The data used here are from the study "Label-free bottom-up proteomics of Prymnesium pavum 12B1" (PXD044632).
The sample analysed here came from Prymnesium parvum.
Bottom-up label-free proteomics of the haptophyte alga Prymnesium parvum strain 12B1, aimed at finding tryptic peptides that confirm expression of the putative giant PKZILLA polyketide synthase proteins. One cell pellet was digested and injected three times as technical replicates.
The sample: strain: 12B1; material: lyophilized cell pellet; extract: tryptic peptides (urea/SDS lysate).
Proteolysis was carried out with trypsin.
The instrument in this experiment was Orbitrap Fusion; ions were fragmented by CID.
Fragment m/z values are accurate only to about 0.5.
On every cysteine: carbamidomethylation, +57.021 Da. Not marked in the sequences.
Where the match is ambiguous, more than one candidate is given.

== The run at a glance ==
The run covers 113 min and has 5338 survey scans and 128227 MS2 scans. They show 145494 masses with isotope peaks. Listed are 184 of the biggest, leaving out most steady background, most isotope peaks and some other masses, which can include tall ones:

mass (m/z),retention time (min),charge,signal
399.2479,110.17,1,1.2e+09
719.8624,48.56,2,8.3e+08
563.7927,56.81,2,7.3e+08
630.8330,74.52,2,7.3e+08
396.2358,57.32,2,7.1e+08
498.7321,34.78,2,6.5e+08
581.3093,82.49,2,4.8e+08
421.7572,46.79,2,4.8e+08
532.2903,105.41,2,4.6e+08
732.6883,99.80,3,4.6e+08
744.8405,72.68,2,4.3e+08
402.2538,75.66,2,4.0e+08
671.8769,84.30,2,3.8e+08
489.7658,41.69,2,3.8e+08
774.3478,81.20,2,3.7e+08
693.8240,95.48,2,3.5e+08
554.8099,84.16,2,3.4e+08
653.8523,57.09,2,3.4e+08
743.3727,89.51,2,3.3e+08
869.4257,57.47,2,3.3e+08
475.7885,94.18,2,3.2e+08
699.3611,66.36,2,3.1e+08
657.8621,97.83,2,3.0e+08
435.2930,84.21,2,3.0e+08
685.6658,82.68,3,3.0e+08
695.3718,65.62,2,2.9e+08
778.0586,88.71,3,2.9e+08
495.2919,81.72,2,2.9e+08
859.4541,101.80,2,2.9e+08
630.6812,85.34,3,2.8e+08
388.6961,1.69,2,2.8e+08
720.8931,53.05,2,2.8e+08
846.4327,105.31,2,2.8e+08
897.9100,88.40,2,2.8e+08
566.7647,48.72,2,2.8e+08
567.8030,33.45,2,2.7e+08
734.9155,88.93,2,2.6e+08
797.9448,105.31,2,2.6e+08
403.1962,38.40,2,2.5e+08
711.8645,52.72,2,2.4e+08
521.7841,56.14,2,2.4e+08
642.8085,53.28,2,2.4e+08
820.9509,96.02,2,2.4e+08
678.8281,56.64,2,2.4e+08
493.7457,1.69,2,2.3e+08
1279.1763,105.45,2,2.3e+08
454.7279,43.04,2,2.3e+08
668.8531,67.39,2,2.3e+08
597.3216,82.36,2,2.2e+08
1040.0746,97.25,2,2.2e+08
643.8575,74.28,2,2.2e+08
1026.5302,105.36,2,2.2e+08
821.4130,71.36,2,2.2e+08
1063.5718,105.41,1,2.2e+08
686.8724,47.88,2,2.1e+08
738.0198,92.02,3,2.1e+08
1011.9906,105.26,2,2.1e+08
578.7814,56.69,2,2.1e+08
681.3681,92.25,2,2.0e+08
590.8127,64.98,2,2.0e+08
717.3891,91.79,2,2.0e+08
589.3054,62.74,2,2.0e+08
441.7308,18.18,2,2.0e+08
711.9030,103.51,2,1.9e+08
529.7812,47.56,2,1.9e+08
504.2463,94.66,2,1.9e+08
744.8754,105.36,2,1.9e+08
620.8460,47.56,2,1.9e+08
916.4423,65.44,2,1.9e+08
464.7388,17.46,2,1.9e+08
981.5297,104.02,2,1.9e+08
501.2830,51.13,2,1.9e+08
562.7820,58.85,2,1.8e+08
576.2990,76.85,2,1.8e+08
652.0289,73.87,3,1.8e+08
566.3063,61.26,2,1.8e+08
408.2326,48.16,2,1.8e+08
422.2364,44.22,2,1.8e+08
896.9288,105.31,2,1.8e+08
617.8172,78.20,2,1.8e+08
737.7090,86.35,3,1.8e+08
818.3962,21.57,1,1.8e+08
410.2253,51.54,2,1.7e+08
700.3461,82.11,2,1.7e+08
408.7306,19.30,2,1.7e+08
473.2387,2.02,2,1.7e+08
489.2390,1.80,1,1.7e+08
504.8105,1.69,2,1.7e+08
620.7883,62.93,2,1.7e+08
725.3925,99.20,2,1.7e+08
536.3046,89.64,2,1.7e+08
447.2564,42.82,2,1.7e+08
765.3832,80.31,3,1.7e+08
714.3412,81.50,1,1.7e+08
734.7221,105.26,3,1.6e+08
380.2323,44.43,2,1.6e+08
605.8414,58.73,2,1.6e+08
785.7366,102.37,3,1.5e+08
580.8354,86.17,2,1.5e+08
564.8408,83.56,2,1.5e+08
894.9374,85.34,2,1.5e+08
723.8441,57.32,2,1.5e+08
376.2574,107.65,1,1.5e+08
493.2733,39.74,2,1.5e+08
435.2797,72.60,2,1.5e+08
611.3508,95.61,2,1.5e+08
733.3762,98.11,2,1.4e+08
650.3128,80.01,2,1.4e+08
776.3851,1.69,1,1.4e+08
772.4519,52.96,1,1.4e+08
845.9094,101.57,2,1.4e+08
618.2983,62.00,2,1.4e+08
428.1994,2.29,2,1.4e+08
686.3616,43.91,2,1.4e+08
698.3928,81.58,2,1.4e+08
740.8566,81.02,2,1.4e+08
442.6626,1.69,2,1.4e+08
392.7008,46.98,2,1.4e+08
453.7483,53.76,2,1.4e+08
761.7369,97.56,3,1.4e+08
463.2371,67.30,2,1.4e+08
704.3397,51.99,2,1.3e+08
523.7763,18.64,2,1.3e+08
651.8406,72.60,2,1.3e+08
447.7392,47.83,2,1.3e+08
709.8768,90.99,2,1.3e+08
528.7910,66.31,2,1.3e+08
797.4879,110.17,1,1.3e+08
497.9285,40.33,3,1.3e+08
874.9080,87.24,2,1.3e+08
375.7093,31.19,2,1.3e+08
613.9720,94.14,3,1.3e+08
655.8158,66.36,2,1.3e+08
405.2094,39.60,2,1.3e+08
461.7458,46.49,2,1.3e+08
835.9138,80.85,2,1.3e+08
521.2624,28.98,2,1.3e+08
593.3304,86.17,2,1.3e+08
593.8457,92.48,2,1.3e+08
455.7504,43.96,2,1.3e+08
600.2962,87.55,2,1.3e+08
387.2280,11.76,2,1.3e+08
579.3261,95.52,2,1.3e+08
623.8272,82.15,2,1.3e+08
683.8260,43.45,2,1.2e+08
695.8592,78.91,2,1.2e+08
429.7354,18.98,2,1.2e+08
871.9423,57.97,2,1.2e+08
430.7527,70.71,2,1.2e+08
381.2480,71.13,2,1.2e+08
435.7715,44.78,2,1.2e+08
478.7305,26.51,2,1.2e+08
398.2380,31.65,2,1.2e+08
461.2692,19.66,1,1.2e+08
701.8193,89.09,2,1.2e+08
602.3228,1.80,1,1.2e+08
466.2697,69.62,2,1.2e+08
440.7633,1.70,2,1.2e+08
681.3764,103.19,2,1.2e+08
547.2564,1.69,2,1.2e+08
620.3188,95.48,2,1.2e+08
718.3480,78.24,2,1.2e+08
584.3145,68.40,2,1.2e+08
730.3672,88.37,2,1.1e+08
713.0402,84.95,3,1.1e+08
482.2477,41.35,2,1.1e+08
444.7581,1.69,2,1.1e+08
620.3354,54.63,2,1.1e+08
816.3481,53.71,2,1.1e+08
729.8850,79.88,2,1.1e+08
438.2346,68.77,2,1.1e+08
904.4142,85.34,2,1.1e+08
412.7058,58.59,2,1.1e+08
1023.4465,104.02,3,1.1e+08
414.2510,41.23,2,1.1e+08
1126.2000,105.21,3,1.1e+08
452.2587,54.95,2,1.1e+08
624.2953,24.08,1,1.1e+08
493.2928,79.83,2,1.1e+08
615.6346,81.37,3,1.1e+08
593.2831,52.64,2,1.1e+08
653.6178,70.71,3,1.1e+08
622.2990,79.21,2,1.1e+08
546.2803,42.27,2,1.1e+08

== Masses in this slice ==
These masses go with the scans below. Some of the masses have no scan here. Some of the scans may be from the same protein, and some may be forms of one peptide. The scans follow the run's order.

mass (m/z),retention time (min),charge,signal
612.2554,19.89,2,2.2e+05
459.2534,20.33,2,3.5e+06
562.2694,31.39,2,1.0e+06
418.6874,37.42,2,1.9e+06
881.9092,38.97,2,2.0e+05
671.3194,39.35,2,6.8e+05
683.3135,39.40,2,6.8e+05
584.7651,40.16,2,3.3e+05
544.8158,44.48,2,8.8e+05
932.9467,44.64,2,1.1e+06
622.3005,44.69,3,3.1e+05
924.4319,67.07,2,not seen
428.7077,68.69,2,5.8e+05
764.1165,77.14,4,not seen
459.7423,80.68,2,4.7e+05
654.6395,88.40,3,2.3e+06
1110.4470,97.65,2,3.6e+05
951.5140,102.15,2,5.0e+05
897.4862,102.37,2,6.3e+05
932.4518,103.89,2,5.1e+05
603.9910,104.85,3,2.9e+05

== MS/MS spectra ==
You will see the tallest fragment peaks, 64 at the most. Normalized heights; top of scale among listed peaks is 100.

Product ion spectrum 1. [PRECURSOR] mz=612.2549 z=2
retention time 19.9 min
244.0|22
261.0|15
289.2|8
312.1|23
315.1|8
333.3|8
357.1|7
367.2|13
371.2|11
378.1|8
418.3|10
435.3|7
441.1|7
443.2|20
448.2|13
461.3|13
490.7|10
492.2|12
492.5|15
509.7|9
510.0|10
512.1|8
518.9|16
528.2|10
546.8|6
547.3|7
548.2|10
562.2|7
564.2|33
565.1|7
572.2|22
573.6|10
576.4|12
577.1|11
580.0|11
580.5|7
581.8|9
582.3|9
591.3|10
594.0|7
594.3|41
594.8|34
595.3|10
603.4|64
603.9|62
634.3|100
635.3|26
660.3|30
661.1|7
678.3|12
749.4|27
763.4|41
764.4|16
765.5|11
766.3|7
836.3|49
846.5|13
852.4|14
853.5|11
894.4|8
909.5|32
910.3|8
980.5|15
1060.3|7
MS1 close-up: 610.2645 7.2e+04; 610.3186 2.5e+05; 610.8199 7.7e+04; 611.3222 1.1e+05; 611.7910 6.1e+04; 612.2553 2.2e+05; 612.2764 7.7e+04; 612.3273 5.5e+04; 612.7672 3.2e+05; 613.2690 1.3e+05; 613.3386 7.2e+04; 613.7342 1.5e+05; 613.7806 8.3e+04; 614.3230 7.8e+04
Peaks accounted for: y(3) (289.2), b(3)-H2O (312.1), y(4) (418.3), b(4)-H2O (443.2), b(4) (461.3), y(5) (547.3), a(5) (562.2), b(5)-H2O (572.2), p-H2O^2 (603.4), y(6) (634.3), y(6) iso1 (635.3), y(7) (763.4), y(7) iso1 (764.4), y(8) (894.4)
Top candidate: EAEMESEEAAK 99%

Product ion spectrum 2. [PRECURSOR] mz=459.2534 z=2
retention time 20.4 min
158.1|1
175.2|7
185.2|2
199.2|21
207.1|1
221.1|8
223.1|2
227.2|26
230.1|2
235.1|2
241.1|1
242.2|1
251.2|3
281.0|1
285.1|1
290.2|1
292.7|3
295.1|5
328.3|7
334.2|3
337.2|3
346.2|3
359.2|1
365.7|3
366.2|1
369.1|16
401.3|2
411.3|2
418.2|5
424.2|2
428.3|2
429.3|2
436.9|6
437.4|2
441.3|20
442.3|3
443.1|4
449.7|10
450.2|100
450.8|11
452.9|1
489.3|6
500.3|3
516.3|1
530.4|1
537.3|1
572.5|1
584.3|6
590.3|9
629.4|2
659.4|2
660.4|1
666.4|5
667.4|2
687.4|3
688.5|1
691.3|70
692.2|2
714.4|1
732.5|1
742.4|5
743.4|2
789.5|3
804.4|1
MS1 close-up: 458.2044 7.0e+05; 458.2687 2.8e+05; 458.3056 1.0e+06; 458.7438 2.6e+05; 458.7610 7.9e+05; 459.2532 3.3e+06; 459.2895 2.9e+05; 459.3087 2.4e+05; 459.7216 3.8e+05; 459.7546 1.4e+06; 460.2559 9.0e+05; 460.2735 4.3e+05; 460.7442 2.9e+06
Peaks accounted for: y(1) (175.2), a(2) (199.2), b(2) (227.2), b(3) (328.3), y(6)^2 (346.2), b(4)-H2O (411.3), y(3) (418.2), p-H2O^2 (450.2), y(4) (489.3), b(5) (500.3), y(5) (590.3), y(6) (691.3), y(6) iso1 (692.2), b(7) (743.4)
Top candidate: ILTTAQDR 99%

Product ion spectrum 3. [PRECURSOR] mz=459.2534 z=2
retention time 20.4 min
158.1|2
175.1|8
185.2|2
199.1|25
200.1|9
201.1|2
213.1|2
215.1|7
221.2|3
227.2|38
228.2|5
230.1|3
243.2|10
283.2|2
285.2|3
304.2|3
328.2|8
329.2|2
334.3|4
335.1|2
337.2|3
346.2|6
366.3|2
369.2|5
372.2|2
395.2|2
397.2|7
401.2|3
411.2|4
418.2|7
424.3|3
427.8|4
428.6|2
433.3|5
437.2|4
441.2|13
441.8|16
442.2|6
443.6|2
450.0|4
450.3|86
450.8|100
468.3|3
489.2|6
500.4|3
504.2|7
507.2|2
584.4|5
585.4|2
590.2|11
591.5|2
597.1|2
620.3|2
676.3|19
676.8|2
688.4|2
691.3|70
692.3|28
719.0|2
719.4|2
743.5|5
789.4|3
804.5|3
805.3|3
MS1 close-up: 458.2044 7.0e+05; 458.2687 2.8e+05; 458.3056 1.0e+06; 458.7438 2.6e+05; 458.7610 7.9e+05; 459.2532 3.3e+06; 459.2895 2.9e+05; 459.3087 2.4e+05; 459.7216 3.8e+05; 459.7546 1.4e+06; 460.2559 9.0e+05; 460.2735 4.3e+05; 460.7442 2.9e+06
The same precursor as scan 2 and at about the same time. Recurring here: scan 2's b(2), b(3), b(5), y(1), y(3), y(4), y(5) and y(6).
Peaks accounted for: y(1)-NH3 (158.1), y(1) (175.1), a(2) (199.1), b(2) (227.2), b(3) (328.2), b(4)-H2O (411.2), y(3) (418.2), p-H2O^2 (450.3), y(4) (489.2), b(5) (500.4), y(5) (590.2), y(6) (691.3), y(6) iso1 (692.3), y(7) (804.5)
Top candidate: ILTTAQDR 99%

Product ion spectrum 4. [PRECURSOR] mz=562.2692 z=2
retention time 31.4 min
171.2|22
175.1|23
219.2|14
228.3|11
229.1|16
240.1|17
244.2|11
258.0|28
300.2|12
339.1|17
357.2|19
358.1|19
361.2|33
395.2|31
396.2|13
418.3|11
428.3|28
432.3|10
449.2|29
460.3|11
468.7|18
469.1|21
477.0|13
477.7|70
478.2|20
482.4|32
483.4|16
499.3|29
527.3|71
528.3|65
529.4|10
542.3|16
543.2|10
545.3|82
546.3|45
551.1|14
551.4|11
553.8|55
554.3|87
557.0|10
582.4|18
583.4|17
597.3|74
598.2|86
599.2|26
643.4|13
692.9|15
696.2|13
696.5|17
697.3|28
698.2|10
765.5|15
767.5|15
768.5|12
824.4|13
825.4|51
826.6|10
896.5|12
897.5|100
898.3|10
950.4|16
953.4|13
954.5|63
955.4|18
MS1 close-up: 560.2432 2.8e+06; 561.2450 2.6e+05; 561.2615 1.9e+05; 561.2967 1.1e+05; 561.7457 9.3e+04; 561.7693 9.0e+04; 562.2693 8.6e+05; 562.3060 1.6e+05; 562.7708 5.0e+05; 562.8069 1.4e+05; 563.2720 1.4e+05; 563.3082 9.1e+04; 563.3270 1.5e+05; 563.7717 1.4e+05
Peaks accounted for: b(2) (171.2), y(1) (175.1), b(3) (300.2), y(3) (395.2), b(4) (428.3), y(8)^2 (477.7), y(4) (482.4), b(5) or y(9)^2 (527.3), y(5) (597.3), y(7) (824.4), y(8) (953.4)
Top candidate: AVEQVDSGYR 99%

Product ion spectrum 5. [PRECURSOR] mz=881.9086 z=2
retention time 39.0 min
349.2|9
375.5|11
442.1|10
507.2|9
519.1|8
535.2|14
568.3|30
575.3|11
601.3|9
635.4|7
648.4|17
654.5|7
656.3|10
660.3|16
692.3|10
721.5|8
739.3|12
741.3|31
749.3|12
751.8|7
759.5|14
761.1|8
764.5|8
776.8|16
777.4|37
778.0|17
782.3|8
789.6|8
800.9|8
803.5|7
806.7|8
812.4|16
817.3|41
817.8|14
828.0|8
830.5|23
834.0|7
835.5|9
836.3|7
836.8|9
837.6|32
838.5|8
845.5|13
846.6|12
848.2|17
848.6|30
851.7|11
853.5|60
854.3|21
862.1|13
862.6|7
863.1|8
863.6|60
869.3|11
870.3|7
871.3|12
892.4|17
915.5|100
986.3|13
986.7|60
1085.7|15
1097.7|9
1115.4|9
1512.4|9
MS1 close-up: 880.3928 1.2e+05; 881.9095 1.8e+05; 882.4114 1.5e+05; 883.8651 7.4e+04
Peaks accounted for: a(4) (349.2), y(6) (648.4), b(7)-H2O (660.3), a(8) (749.3), b(8)-H2O (759.5), b(8) (777.4), b(9)-H2O (830.5), b(9) (848.6), y(9) (915.5), y(10) (986.7), y(11) (1085.7), b(12)-H2O (1097.7)
Top candidate: DSSSTAEVAPAVNGSQSR 60%; else something else 40%

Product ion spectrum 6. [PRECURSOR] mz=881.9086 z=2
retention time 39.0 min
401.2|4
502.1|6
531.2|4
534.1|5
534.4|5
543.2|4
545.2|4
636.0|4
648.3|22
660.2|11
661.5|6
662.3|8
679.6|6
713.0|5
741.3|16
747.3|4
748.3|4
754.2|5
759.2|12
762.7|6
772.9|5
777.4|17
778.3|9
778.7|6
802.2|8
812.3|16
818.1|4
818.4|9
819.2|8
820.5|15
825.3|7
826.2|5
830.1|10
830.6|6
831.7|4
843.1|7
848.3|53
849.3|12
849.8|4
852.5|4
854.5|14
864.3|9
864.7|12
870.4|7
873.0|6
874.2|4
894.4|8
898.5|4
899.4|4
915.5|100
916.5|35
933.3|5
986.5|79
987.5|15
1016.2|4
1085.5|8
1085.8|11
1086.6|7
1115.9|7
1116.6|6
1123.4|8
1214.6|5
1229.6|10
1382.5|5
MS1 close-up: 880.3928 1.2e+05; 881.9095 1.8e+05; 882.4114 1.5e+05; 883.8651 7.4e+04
Peaks accounted for: b(6)-H2O (531.2), y(6) (648.3), b(7)-H2O (660.2), y(7) (747.3), b(8)-H2O (759.2), b(8) (777.4), b(8) iso1 (778.3), y(8) (818.4), b(9) (848.3), b(9) iso1 (849.3), p-H2O^2 (873.0), y(9)-NH3 (898.5), y(9) (915.5), y(9) iso1 (916.5), y(10) (986.5), y(10) iso1 (987.5), y(12) (1214.6), b(13) (1229.6)
Top candidate: DSSSTAEVAPAVNGSQSR 90%

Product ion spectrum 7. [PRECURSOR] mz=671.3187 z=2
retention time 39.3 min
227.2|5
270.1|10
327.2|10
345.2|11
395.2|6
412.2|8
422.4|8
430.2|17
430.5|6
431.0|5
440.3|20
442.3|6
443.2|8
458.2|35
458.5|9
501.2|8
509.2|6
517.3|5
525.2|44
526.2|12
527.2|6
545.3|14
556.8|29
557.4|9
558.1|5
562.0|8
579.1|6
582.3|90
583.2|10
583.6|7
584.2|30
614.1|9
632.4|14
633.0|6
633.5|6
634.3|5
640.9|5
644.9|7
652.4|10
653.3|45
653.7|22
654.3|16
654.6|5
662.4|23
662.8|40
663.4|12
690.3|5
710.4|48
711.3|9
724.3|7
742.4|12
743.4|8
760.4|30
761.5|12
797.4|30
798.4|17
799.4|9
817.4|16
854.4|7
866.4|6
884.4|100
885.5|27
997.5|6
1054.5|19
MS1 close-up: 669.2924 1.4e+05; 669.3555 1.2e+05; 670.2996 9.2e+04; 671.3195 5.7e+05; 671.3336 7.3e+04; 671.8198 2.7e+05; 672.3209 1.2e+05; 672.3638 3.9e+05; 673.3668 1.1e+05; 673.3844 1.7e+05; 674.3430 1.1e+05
Peaks accounted for: y(2) (227.2), b(3)-H2O (270.1), b(4)-H2O or y(7)^2 (327.2), b(4) (345.2), a(5) (430.2), b(5)-H2O (440.3), b(5) (458.2), a(6) (517.3), y(5) (525.2), y(5) iso1 (526.2), b(6) (545.3), y(6) (582.3), y(6) iso1 (583.2), y(13)^2 (584.2), b(7) (632.4), y(7) (653.3), p-H2O^2 (662.4), y(8) (710.4), y(8) iso1 (711.3), b(9)-H2O (742.4), b(9) (760.4), b(9) iso1 (761.5), y(9) (797.4), y(9) iso1 (798.4), b(10) (817.4), y(10)-H2O (866.4), y(10) (884.4), y(10) iso1 (885.5), y(11) (997.5), y(12) (1054.5)
Top candidate: SSLGISSGAGPSNAH 99%

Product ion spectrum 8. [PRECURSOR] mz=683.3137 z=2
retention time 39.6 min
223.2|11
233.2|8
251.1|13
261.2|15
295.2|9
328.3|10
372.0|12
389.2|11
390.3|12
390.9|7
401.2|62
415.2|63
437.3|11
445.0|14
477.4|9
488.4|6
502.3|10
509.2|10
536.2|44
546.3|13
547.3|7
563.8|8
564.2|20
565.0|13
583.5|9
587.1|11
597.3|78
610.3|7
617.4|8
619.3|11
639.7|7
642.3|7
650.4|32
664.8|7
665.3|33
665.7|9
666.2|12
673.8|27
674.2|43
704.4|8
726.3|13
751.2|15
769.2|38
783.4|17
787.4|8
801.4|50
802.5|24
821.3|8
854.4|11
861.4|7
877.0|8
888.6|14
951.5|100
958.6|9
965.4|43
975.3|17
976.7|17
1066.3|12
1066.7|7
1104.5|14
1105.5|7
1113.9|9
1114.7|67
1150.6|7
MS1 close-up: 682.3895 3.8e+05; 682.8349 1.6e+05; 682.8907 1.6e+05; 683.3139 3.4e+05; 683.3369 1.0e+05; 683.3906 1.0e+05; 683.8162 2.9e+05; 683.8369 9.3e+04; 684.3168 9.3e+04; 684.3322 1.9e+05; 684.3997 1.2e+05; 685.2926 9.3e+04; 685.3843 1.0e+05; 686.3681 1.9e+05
Peaks accounted for: y(3) (401.2), b(4) (415.2), y(5) (597.3), y(12)^2 (639.7), p-H2O^2 (674.2), y(6) (726.3), b(8)-H2O (751.2), b(8) (769.2), y(7) (783.4), y(8) (854.4), y(9) (951.5), b(10) (965.4), y(10) (1066.7)
Top candidate: SPDDPAGEPVPER 99%

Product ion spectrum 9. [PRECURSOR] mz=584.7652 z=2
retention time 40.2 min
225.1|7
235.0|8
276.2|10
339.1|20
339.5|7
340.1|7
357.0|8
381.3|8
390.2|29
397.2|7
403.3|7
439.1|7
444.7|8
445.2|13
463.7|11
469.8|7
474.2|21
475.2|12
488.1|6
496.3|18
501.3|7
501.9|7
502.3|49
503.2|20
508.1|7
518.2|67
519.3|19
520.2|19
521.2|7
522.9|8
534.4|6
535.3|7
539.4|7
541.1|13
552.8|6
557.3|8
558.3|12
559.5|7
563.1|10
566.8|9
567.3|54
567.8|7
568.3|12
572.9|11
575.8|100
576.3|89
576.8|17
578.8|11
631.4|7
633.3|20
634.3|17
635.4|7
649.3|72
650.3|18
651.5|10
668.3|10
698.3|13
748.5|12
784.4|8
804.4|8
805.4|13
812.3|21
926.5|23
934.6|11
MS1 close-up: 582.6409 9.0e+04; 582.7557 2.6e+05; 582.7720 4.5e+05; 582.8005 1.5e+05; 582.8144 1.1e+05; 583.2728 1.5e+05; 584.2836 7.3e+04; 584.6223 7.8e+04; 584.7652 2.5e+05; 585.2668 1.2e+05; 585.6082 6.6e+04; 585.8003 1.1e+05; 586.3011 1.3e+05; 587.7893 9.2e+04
Peaks accounted for: b(2)-H2O (225.1), y(2) (276.2), b(3)-H2O (339.1), y(3) (390.2), y(7)^2 (463.7), b(4)-H2O (502.3), y(4) (518.2), y(4) iso1 (519.3), b(4) (520.2), b(4) iso1 (521.2), p-H2O^2 (575.8), y(5)-H2O (631.4), b(5)-H2O (633.3), y(5) (649.3), y(5) iso1 (650.3), y(6) (812.3), y(7) (926.5)
Top candidate: ELNYMQNEK 99%

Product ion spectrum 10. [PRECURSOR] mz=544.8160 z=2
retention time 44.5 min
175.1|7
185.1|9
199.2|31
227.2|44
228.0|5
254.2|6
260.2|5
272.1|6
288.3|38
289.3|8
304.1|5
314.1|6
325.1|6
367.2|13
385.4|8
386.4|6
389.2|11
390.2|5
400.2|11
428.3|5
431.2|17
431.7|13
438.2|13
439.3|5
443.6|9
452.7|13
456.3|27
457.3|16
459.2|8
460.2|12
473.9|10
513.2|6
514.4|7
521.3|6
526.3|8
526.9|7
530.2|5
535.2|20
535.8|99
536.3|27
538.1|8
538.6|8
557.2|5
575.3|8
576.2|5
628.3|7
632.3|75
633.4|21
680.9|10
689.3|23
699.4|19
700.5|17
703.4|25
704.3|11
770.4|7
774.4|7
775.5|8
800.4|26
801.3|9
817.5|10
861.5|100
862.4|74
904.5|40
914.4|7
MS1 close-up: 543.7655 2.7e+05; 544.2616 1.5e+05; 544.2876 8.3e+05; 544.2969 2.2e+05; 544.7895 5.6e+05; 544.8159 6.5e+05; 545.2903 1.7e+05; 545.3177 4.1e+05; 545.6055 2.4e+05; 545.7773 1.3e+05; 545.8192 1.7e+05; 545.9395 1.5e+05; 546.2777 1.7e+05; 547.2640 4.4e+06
Peaks accounted for: b(2) (185.1), b(3)-H2O (254.2), y(2) (260.2), b(3) (272.1), b(5) (400.2), y(10)^2 (452.7), b(7)-H2O (526.3), p-H2O^2 (535.8), y(6) (632.3), y(6) iso1 (633.4), y(7) (689.3), y(9)-NH3 (800.4), y(9)-NH3 iso1 (801.3), y(9) (817.5), y(10) (904.5)
Top candidate: LASGAGSTAILK 90%

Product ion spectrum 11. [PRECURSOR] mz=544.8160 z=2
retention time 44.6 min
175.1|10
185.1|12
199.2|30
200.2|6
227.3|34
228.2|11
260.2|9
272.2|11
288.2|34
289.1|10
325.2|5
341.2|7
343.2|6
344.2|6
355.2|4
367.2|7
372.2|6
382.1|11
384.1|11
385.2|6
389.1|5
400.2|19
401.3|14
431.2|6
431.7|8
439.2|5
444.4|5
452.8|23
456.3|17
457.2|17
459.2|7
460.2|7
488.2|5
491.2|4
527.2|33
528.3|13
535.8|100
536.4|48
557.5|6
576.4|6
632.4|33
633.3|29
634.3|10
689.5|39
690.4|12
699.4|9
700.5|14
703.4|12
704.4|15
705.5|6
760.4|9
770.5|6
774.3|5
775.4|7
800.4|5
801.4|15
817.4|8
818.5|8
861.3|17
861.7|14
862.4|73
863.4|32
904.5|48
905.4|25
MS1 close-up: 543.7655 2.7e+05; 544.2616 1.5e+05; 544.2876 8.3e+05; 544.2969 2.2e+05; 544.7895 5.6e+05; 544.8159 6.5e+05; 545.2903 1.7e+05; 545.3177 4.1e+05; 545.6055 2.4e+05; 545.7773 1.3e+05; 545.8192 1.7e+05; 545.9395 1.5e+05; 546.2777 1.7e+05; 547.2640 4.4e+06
Same precursor as scan 10 and at about the same time. Shared peaks include scan 10's b(3), b(5), y(2), y(6), y(7), y(9), y(10) and y(10)^2.
Peaks accounted for: b(2) (185.1), y(2) (260.2), b(3) (272.2), a(5) (372.2), b(5)-H2O (382.1), b(5) (400.2), b(6)-H2O (439.2), y(4) (444.4), y(10)^2 (452.8), p-H2O^2 (535.8), y(6) (632.4), y(7) (689.5), y(7) iso1 (690.4), y(8) (760.4), y(9)-NH3 (800.4), a(10) (801.4), y(9) (817.4), y(10) (904.5), y(10) iso1 (905.4)
Top candidate: LASGAGSTAILK 99%

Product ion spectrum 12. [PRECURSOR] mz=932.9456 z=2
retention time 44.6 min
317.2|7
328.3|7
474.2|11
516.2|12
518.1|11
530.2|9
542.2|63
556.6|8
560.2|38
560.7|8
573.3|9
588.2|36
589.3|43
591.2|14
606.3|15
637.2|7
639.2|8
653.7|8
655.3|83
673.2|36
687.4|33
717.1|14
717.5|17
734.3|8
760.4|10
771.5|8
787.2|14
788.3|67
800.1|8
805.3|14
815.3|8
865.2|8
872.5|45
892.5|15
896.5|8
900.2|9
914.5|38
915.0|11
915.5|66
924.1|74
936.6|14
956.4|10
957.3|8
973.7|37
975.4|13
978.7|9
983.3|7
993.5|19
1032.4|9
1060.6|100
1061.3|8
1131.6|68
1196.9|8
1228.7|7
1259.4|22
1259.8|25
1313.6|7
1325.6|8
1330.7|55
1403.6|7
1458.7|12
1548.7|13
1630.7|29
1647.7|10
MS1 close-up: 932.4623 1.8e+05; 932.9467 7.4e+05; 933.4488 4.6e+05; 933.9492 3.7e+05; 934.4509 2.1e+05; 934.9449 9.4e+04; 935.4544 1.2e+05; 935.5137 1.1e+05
Peaks accounted for: y(3) (317.2), y(5) (573.3), b(5)-H2O (588.2), b(5)-NH3 (589.3), b(5) (606.3), y(6) (687.4), b(6)-NH3 (717.5), b(6) (734.3), b(7)-NH3 (788.3), b(7) (805.3), y(8) (872.5), b(8) (892.5), p-H2O^2 (924.1), y(9) (973.7), b(9)-H2O (975.4), b(9) (993.5), b(10)-H2O (1032.4), y(10) (1060.6), y(11) (1131.6), y(12) (1259.8), y(13)-NH3 (1313.6), y(13) (1330.7), b(13)-NH3 (1403.6), y(14) (1458.7), b(14) (1548.7), b(15)-NH3 (1630.7), b(15) (1647.7)
Top candidate: QMFQAQASTGQNQQVAK 99%

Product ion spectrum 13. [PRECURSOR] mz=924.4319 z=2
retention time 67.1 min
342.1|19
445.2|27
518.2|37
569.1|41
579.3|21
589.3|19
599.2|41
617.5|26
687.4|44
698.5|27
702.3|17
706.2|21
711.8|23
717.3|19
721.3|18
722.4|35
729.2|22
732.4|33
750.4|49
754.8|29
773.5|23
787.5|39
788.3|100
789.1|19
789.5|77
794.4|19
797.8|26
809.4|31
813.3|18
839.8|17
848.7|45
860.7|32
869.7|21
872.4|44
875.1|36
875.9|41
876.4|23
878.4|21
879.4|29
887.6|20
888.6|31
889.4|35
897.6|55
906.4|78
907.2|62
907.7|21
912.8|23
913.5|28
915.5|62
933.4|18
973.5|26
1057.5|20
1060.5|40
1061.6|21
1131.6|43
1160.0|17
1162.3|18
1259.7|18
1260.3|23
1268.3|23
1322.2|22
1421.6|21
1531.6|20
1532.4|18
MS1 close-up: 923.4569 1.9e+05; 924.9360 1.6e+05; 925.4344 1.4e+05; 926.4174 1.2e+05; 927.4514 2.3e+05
Relative to scan 12, this peptide measures about 17.03 Da lighter. Shared peaks include that scan's y(6), y(8), y(9), y(10), y(11) and y(12). Shifted by that mass: scan 12's b(5) to 589.3, b(6) to 717.3, b(7) to 788.3, b(14) to 1531.6.
Peaks accounted for: y(4) (445.2), b(4) (518.2), b(5) (589.3), y(6) (687.4), b(6) (717.3), b(7) (788.3), y(8) (872.4), p-H2O^2 (915.5), y(9) (973.5), y(10) (1060.5), y(10) iso1 (1061.6), y(11) (1131.6), y(12) (1259.7), b(14) (1531.6)
Top candidate: (-17.03)-QMFQAQASTGQNQQVAK 99%

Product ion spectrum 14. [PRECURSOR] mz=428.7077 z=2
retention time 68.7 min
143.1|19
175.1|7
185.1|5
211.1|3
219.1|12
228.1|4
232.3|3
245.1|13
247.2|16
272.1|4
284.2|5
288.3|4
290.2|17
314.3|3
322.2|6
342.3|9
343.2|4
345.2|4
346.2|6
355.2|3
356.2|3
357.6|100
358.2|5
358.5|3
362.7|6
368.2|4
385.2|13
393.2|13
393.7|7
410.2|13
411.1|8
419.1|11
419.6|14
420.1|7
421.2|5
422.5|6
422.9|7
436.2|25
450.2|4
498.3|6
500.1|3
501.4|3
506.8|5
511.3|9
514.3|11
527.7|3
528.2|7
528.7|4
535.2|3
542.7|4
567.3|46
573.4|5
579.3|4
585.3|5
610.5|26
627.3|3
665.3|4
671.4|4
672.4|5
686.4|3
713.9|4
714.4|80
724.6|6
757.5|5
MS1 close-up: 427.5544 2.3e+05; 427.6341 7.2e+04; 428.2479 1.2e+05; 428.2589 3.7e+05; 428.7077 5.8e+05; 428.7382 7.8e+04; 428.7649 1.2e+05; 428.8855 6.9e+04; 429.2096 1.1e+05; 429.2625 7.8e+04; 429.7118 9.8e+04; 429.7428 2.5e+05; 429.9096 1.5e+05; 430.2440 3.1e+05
Peaks accounted for: b(2) (143.1), y(1) (175.1), b(3)-H2O (272.1), b(3) (290.2), y(2) (322.2), y(5)^2 (357.6), y(6)^2 or a(4) (393.2), p-H2O^2 (419.6), b(4) (421.2), y(3) (436.2), b(5) (535.2), y(4) (567.3), b(6)-NH3 (665.3), y(5) (714.4)
Top candidate: AAFMNFR 90%

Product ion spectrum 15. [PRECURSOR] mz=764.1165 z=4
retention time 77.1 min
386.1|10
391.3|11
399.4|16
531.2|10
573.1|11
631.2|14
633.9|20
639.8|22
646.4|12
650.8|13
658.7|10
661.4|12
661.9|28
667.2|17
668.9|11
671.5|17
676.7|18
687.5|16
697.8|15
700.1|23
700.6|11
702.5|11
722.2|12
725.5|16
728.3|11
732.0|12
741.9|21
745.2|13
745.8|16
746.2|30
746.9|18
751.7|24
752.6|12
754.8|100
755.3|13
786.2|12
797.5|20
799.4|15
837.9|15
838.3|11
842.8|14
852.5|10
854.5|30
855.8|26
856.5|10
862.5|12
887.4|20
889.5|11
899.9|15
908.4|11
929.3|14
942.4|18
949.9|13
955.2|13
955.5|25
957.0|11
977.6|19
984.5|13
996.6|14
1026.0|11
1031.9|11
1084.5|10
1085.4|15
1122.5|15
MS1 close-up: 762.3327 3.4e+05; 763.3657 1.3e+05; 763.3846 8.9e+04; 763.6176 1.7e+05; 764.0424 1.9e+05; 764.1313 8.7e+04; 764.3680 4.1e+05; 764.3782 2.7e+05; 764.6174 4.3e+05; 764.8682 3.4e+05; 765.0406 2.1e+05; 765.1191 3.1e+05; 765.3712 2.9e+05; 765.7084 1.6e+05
Peaks accounted for: no assignments
Top candidate: none found

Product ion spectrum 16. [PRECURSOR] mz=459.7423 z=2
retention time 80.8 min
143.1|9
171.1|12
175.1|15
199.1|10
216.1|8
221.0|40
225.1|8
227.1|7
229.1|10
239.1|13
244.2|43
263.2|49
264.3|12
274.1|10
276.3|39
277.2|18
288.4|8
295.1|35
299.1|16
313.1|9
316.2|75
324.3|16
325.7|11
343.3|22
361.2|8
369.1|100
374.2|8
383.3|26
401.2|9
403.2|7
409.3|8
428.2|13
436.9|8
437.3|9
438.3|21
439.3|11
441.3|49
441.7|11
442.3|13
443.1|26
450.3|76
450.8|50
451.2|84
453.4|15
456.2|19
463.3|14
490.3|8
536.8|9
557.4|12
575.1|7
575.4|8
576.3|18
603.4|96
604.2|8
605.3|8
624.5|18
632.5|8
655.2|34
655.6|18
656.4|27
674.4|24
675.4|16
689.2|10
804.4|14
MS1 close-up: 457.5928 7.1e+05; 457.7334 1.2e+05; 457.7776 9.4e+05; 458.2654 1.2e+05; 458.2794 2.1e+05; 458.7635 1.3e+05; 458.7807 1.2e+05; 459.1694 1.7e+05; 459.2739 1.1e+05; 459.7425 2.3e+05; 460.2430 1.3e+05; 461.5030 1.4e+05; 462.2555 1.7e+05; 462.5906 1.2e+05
Peaks accounted for: y(1) (175.1), a(2) (288.4), b(2) (316.2), y(3) (343.3), p-H2O^2 (450.3), y(4) (456.2), b(3) (463.3), b(4) (576.3), y(5) (603.4), y(5) iso1 (604.2)
Top candidate: WEFIAPR 85%; else something else 15%

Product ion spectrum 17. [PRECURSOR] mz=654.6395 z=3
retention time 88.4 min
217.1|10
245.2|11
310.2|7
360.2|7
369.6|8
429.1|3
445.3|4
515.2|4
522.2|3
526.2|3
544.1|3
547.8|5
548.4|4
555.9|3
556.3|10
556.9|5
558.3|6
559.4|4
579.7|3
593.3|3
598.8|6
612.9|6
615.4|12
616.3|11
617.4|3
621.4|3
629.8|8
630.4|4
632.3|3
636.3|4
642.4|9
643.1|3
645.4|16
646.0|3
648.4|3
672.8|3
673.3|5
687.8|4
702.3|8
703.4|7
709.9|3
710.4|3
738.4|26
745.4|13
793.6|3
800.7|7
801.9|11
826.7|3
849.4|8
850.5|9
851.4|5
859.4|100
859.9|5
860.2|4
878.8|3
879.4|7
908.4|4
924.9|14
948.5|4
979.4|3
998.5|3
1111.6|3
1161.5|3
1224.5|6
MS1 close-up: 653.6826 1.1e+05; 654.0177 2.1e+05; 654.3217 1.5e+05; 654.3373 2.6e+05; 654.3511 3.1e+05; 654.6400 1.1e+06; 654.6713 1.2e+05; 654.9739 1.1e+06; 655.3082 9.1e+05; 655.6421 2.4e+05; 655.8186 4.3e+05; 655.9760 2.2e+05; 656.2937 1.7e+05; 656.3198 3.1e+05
Peaks accounted for: a(2) (217.1), b(2) (245.2), y(2) (310.2), b(3) (360.2), y(6)^2 (369.6), y(4) (526.2), b(10)^2 (556.3), b(11)^2 (612.9), y(12)^2 (687.8), y(6) (738.4), y(13)^2 (745.4), y(14)^2 (801.9), y(15)-H2O^2 (850.5), y(15)^2 (859.4), y(16)^2 (924.9), b(10) (1111.6), b(11) (1224.5)
Top candidate: LMDIDSEHLGIPDTDYK 99%

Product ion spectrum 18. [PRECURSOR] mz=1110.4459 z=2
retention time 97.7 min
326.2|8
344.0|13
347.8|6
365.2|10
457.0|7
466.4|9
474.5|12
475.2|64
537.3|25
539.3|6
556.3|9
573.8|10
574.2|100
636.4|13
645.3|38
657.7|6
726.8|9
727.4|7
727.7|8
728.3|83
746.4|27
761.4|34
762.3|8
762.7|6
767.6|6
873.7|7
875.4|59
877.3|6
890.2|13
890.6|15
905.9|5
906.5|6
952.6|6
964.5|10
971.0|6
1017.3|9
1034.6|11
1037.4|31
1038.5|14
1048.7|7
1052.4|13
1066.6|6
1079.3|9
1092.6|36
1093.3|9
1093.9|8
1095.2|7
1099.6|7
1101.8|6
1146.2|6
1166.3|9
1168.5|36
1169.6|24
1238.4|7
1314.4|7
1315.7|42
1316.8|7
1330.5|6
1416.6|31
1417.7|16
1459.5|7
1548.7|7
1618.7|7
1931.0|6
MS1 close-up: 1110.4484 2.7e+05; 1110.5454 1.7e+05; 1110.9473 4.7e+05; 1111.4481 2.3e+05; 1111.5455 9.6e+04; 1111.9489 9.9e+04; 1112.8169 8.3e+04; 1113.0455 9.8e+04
Peaks accounted for: a(6) (574.2), a(7) (645.3), y(6) (761.4), y(6) iso1 (762.3), a(9) (877.3), y(17)^2 (1017.3), y(8) (1037.4), y(8) iso1 (1038.5), b(10) (1052.4), b(11)-NH3 (1166.3), y(9) (1168.5), y(9) iso1 (1169.6), y(10) (1315.7), y(10) iso1 (1316.8), b(12) (1330.5), y(11) (1416.6), y(11) iso1 (1417.7), b(13) (1459.5), y(13) (1618.7)
Top candidate: ADDNADAMTFMFENQTQDR 99%

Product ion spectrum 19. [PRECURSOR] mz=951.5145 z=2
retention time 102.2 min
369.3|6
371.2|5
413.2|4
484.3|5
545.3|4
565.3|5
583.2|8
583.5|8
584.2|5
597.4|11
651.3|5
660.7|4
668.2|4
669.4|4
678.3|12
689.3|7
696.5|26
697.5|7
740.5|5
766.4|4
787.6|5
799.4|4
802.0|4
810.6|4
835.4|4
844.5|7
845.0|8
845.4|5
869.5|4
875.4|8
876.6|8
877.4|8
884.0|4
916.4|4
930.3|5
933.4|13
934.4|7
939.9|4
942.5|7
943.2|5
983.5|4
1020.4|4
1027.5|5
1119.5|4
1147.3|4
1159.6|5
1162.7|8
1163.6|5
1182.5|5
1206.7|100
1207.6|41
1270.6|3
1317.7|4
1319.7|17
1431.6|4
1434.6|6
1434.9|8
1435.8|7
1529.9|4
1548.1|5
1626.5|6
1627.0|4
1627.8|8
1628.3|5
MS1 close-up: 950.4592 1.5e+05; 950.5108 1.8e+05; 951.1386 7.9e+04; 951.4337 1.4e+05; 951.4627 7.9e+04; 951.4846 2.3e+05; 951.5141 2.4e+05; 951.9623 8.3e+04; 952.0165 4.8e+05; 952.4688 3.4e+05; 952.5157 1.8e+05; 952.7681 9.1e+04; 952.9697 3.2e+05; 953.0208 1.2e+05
Peaks accounted for: b(6)-H2O (565.3), b(6) (583.2), b(7)-H2O (678.3), y(6) (689.3), b(7) (696.5), b(7) iso1 (697.5), y(8) (875.4), p-H2O^2 (942.5), b(10) (1027.5), y(11) (1206.7), y(11) iso1 (1207.6), y(12) (1319.7), y(13) (1434.6)
Top candidate: LVAALDLPYASVQESVAR 90%

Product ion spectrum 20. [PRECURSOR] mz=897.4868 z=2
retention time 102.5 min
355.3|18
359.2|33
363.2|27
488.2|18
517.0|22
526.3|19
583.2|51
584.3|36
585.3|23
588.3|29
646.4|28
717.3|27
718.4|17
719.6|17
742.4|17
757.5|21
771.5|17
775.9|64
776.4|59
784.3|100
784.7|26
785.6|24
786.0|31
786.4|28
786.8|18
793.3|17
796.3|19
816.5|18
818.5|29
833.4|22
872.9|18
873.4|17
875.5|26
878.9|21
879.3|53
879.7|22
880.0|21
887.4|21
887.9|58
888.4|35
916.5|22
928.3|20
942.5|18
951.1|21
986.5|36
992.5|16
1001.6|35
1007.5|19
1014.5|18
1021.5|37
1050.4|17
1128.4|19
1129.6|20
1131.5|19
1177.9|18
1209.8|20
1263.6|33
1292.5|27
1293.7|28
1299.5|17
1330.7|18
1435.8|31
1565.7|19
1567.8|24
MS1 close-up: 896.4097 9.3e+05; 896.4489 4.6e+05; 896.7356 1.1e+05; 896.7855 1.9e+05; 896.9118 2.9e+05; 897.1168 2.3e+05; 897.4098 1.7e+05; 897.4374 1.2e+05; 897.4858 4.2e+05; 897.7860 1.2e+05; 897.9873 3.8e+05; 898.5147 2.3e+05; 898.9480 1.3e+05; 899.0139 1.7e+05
Peaks accounted for: y(3) (359.2), y(4) (488.2), y(6) (646.4), y(7) (717.3), b(7)-NH3 (776.4), y(15)^2 (784.3), b(7) (793.3), y(9) (887.4), p-H2O^2 (888.4), y(10) (1001.6), b(14) (1435.8), y(15) (1567.8)
Top candidate: LLPEQIVNGLASAEPSR 90%

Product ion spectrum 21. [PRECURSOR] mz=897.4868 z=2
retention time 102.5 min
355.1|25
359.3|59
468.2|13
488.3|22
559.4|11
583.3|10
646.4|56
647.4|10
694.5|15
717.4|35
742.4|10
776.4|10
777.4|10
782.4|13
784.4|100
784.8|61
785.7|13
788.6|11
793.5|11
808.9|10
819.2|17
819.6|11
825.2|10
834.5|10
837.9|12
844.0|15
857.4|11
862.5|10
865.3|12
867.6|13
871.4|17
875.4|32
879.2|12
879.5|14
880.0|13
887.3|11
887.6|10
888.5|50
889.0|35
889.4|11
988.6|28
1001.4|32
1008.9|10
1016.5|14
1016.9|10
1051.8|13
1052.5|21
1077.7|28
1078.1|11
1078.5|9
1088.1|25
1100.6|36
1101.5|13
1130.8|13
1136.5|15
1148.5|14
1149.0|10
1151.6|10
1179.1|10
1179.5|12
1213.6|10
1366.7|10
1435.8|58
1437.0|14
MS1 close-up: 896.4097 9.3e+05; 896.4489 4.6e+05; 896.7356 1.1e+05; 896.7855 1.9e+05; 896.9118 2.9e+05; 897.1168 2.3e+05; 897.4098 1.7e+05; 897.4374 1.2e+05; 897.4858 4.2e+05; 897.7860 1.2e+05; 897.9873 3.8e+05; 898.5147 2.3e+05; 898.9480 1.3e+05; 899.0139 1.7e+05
Same precursor as scan 20 and at about the same time. Recurring here: that scan's b(14), y(3), y(4), y(6), y(7), y(9), y(10) and y(15)^2.
Peaks accounted for: y(3) (359.3), y(4) (488.3), y(5) (559.4), y(6) (646.4), y(6) iso1 (647.4), b(6) (694.5), y(7) (717.4), b(7)-NH3 (776.4), y(15)^2 (784.4), b(7) (793.5), a(8) (879.5), y(9) (887.6), p-H2O^2 (888.5), y(10) (1001.4), b(10) (1077.7), y(11) (1100.6), y(11) iso1 (1101.5), b(11)-H2O (1130.8), y(12) (1213.6), b(14) (1435.8)
Top candidate: LLPEQIVNGLASAEPSR 99%

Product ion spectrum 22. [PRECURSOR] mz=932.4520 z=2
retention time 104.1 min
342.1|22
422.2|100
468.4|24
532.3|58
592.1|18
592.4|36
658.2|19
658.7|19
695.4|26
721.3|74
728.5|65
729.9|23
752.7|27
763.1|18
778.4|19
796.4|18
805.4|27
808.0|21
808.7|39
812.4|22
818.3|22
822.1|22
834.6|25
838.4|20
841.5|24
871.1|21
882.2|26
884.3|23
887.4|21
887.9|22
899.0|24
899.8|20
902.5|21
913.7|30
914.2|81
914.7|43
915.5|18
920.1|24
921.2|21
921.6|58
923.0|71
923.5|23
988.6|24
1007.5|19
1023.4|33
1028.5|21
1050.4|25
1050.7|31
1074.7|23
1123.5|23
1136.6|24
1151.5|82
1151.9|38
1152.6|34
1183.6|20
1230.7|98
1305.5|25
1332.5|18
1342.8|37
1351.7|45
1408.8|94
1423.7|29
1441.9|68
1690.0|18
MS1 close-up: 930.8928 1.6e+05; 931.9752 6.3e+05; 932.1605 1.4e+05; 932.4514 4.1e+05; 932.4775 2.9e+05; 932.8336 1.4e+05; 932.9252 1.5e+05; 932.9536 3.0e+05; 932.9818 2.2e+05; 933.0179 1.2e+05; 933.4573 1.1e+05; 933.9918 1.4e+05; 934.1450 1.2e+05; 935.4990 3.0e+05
Peaks accounted for: y(4) (532.3), y(6) (728.5), y(7) (841.5), p-H2O^2 (923.0), b(9) (1023.4), b(10) (1136.6), y(10) (1230.7), b(12) (1332.5), b(15) (1690.0)
Top candidate: NNASCSPEYLPVPLFR 80%; else something else 20%

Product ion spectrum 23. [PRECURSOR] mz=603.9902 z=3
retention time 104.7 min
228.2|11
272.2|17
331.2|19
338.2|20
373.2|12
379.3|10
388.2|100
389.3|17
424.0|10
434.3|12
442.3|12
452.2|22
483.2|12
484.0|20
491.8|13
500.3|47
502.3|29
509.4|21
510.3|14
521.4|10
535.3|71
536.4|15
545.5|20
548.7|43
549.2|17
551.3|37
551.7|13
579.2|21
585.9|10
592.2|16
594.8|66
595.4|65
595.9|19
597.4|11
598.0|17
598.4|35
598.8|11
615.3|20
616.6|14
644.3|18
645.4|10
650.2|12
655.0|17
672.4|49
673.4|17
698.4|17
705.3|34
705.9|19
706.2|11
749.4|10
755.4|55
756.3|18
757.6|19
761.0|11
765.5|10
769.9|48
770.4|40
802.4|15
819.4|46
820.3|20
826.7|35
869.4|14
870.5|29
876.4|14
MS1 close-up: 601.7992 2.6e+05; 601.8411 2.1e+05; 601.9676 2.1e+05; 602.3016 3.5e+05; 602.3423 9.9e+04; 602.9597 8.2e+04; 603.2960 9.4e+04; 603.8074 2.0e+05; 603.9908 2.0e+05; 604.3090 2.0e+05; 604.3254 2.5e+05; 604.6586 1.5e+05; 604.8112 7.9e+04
Peaks accounted for: b(3) (272.2), y(8)^2 (500.3), b(5) (502.3), y(9)^2 (548.7), y(14)^3 (551.3), y(4) (579.2), b(6) (615.3), b(12)^2 (616.6), y(5) (650.2), y(11)^2 (655.0), y(12)^2 (705.3), y(6) (749.4), y(13)^2 (769.9), y(14)^2 (826.7)
Top candidate: SAIETLVPHLVAPFCR 99%

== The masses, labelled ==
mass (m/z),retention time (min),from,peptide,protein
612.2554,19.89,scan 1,EAEMESEEAAK,LAA1-like C-terminal TPR repeats domain-containing protein (A0AB34JHT4)
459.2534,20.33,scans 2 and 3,ILTTAQDR,Arp2/3 complex 41 kDa subunit (A0AB34IME9)
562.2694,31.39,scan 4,AVEQVDSGYR,glutaryl-CoA dehydrogenase (ETF) (A0AB34JSN5)
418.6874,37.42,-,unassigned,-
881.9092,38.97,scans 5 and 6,DSSSTAEVAPAVNGSQSR,Poly(A) RNA polymerase mitochondrial-like central palm domain-containing protein (A0AB34JA04)
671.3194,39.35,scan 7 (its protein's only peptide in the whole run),SSLGISSGAGPSNAH,Uncharacterized protein (A0AB34J3E4) (rests on one peptide)
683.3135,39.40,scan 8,SPDDPAGEPVPER,ethanolamine-phosphate cytidylyltransferase (A0AB34JB23)
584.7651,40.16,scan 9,ELNYMQNEK,ethanolamine-phosphate cytidylyltransferase (A0AB34JB23)
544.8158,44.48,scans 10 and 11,LASGAGSTAILK,LAA1-like C-terminal TPR repeats domain-containing protein (A0AB34JHT4)
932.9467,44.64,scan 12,QMFQAQASTGQNQQVAK,Arp2/3 complex 41 kDa subunit (A0AB34IME9)
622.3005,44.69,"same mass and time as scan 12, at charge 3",QMFQAQASTGQNQQVAK,Arp2/3 complex 41 kDa subunit (A0AB34IME9)
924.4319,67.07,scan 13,(-17.03)-QMFQAQASTGQNQQVAK,Arp2/3 complex 41 kDa subunit (A0AB34IME9)
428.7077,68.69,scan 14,AAFMNFR,LAA1-like C-terminal TPR repeats domain-containing protein (A0AB34JHT4)
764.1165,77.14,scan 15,unassigned,-
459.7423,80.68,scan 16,WEFIAPR,LAA1-like C-terminal TPR repeats domain-containing protein (A0AB34JHT4)
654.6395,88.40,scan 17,LMDIDSEHLGIPDTDYK,DNA sliding clamp PCNA (A0AB34IW82)
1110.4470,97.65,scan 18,ADDNADAMTFMFENQTQDR,DNA sliding clamp PCNA (A0AB34IW82)
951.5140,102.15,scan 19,LVAALDLPYASVQESVAR,Vacuolar protein 8 (A0AB34JYS8)
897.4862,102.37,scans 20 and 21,LLPEQIVNGLASAEPSR,LAA1-like C-terminal TPR repeats domain-containing protein (A0AB34JHT4)
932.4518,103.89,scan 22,NNASCSPEYLPVPLFR (uncertain),"Vacuolar protein 8 (A0AB34JYS8), if the peptide is right"
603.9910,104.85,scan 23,SAIETLVPHLVAPFCR,LAA1-like C-terminal TPR repeats domain-containing protein (A0AB34JHT4)

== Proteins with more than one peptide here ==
- Scans 1, 10, 11, 14, 16, 20, 21 and 23: 6 peptides of LAA1-like C-terminal TPR repeats domain-containing protein (AB1Y20_022238, A0AB34JHT4). These scans cover residues 296-311, 656-662, 918-929, 1078-1094 and 1217-1234 of its 1994 residues.
- Scans 2, 3, 12 and 13: 2 peptides of Arp2/3 complex 41 kDa subunit (AB1Y20_012064, A0AB34IME9). These scans cover residues 104-111 and 340-356 of its 409 residues.
- Scans 8 and 9: 2 peptides of ethanolamine-phosphate cytidylyltransferase (AB1Y20_003253, A0AB34JB23). These scans cover residues 371-383 and 429-437 of its 443 residues.
- Scans 17 and 18: 2 peptides of DNA sliding clamp PCNA (AB1Y20_008271, A0AB34IW82). These scans cover residues 92-110 and 118-134 of its 260 residues.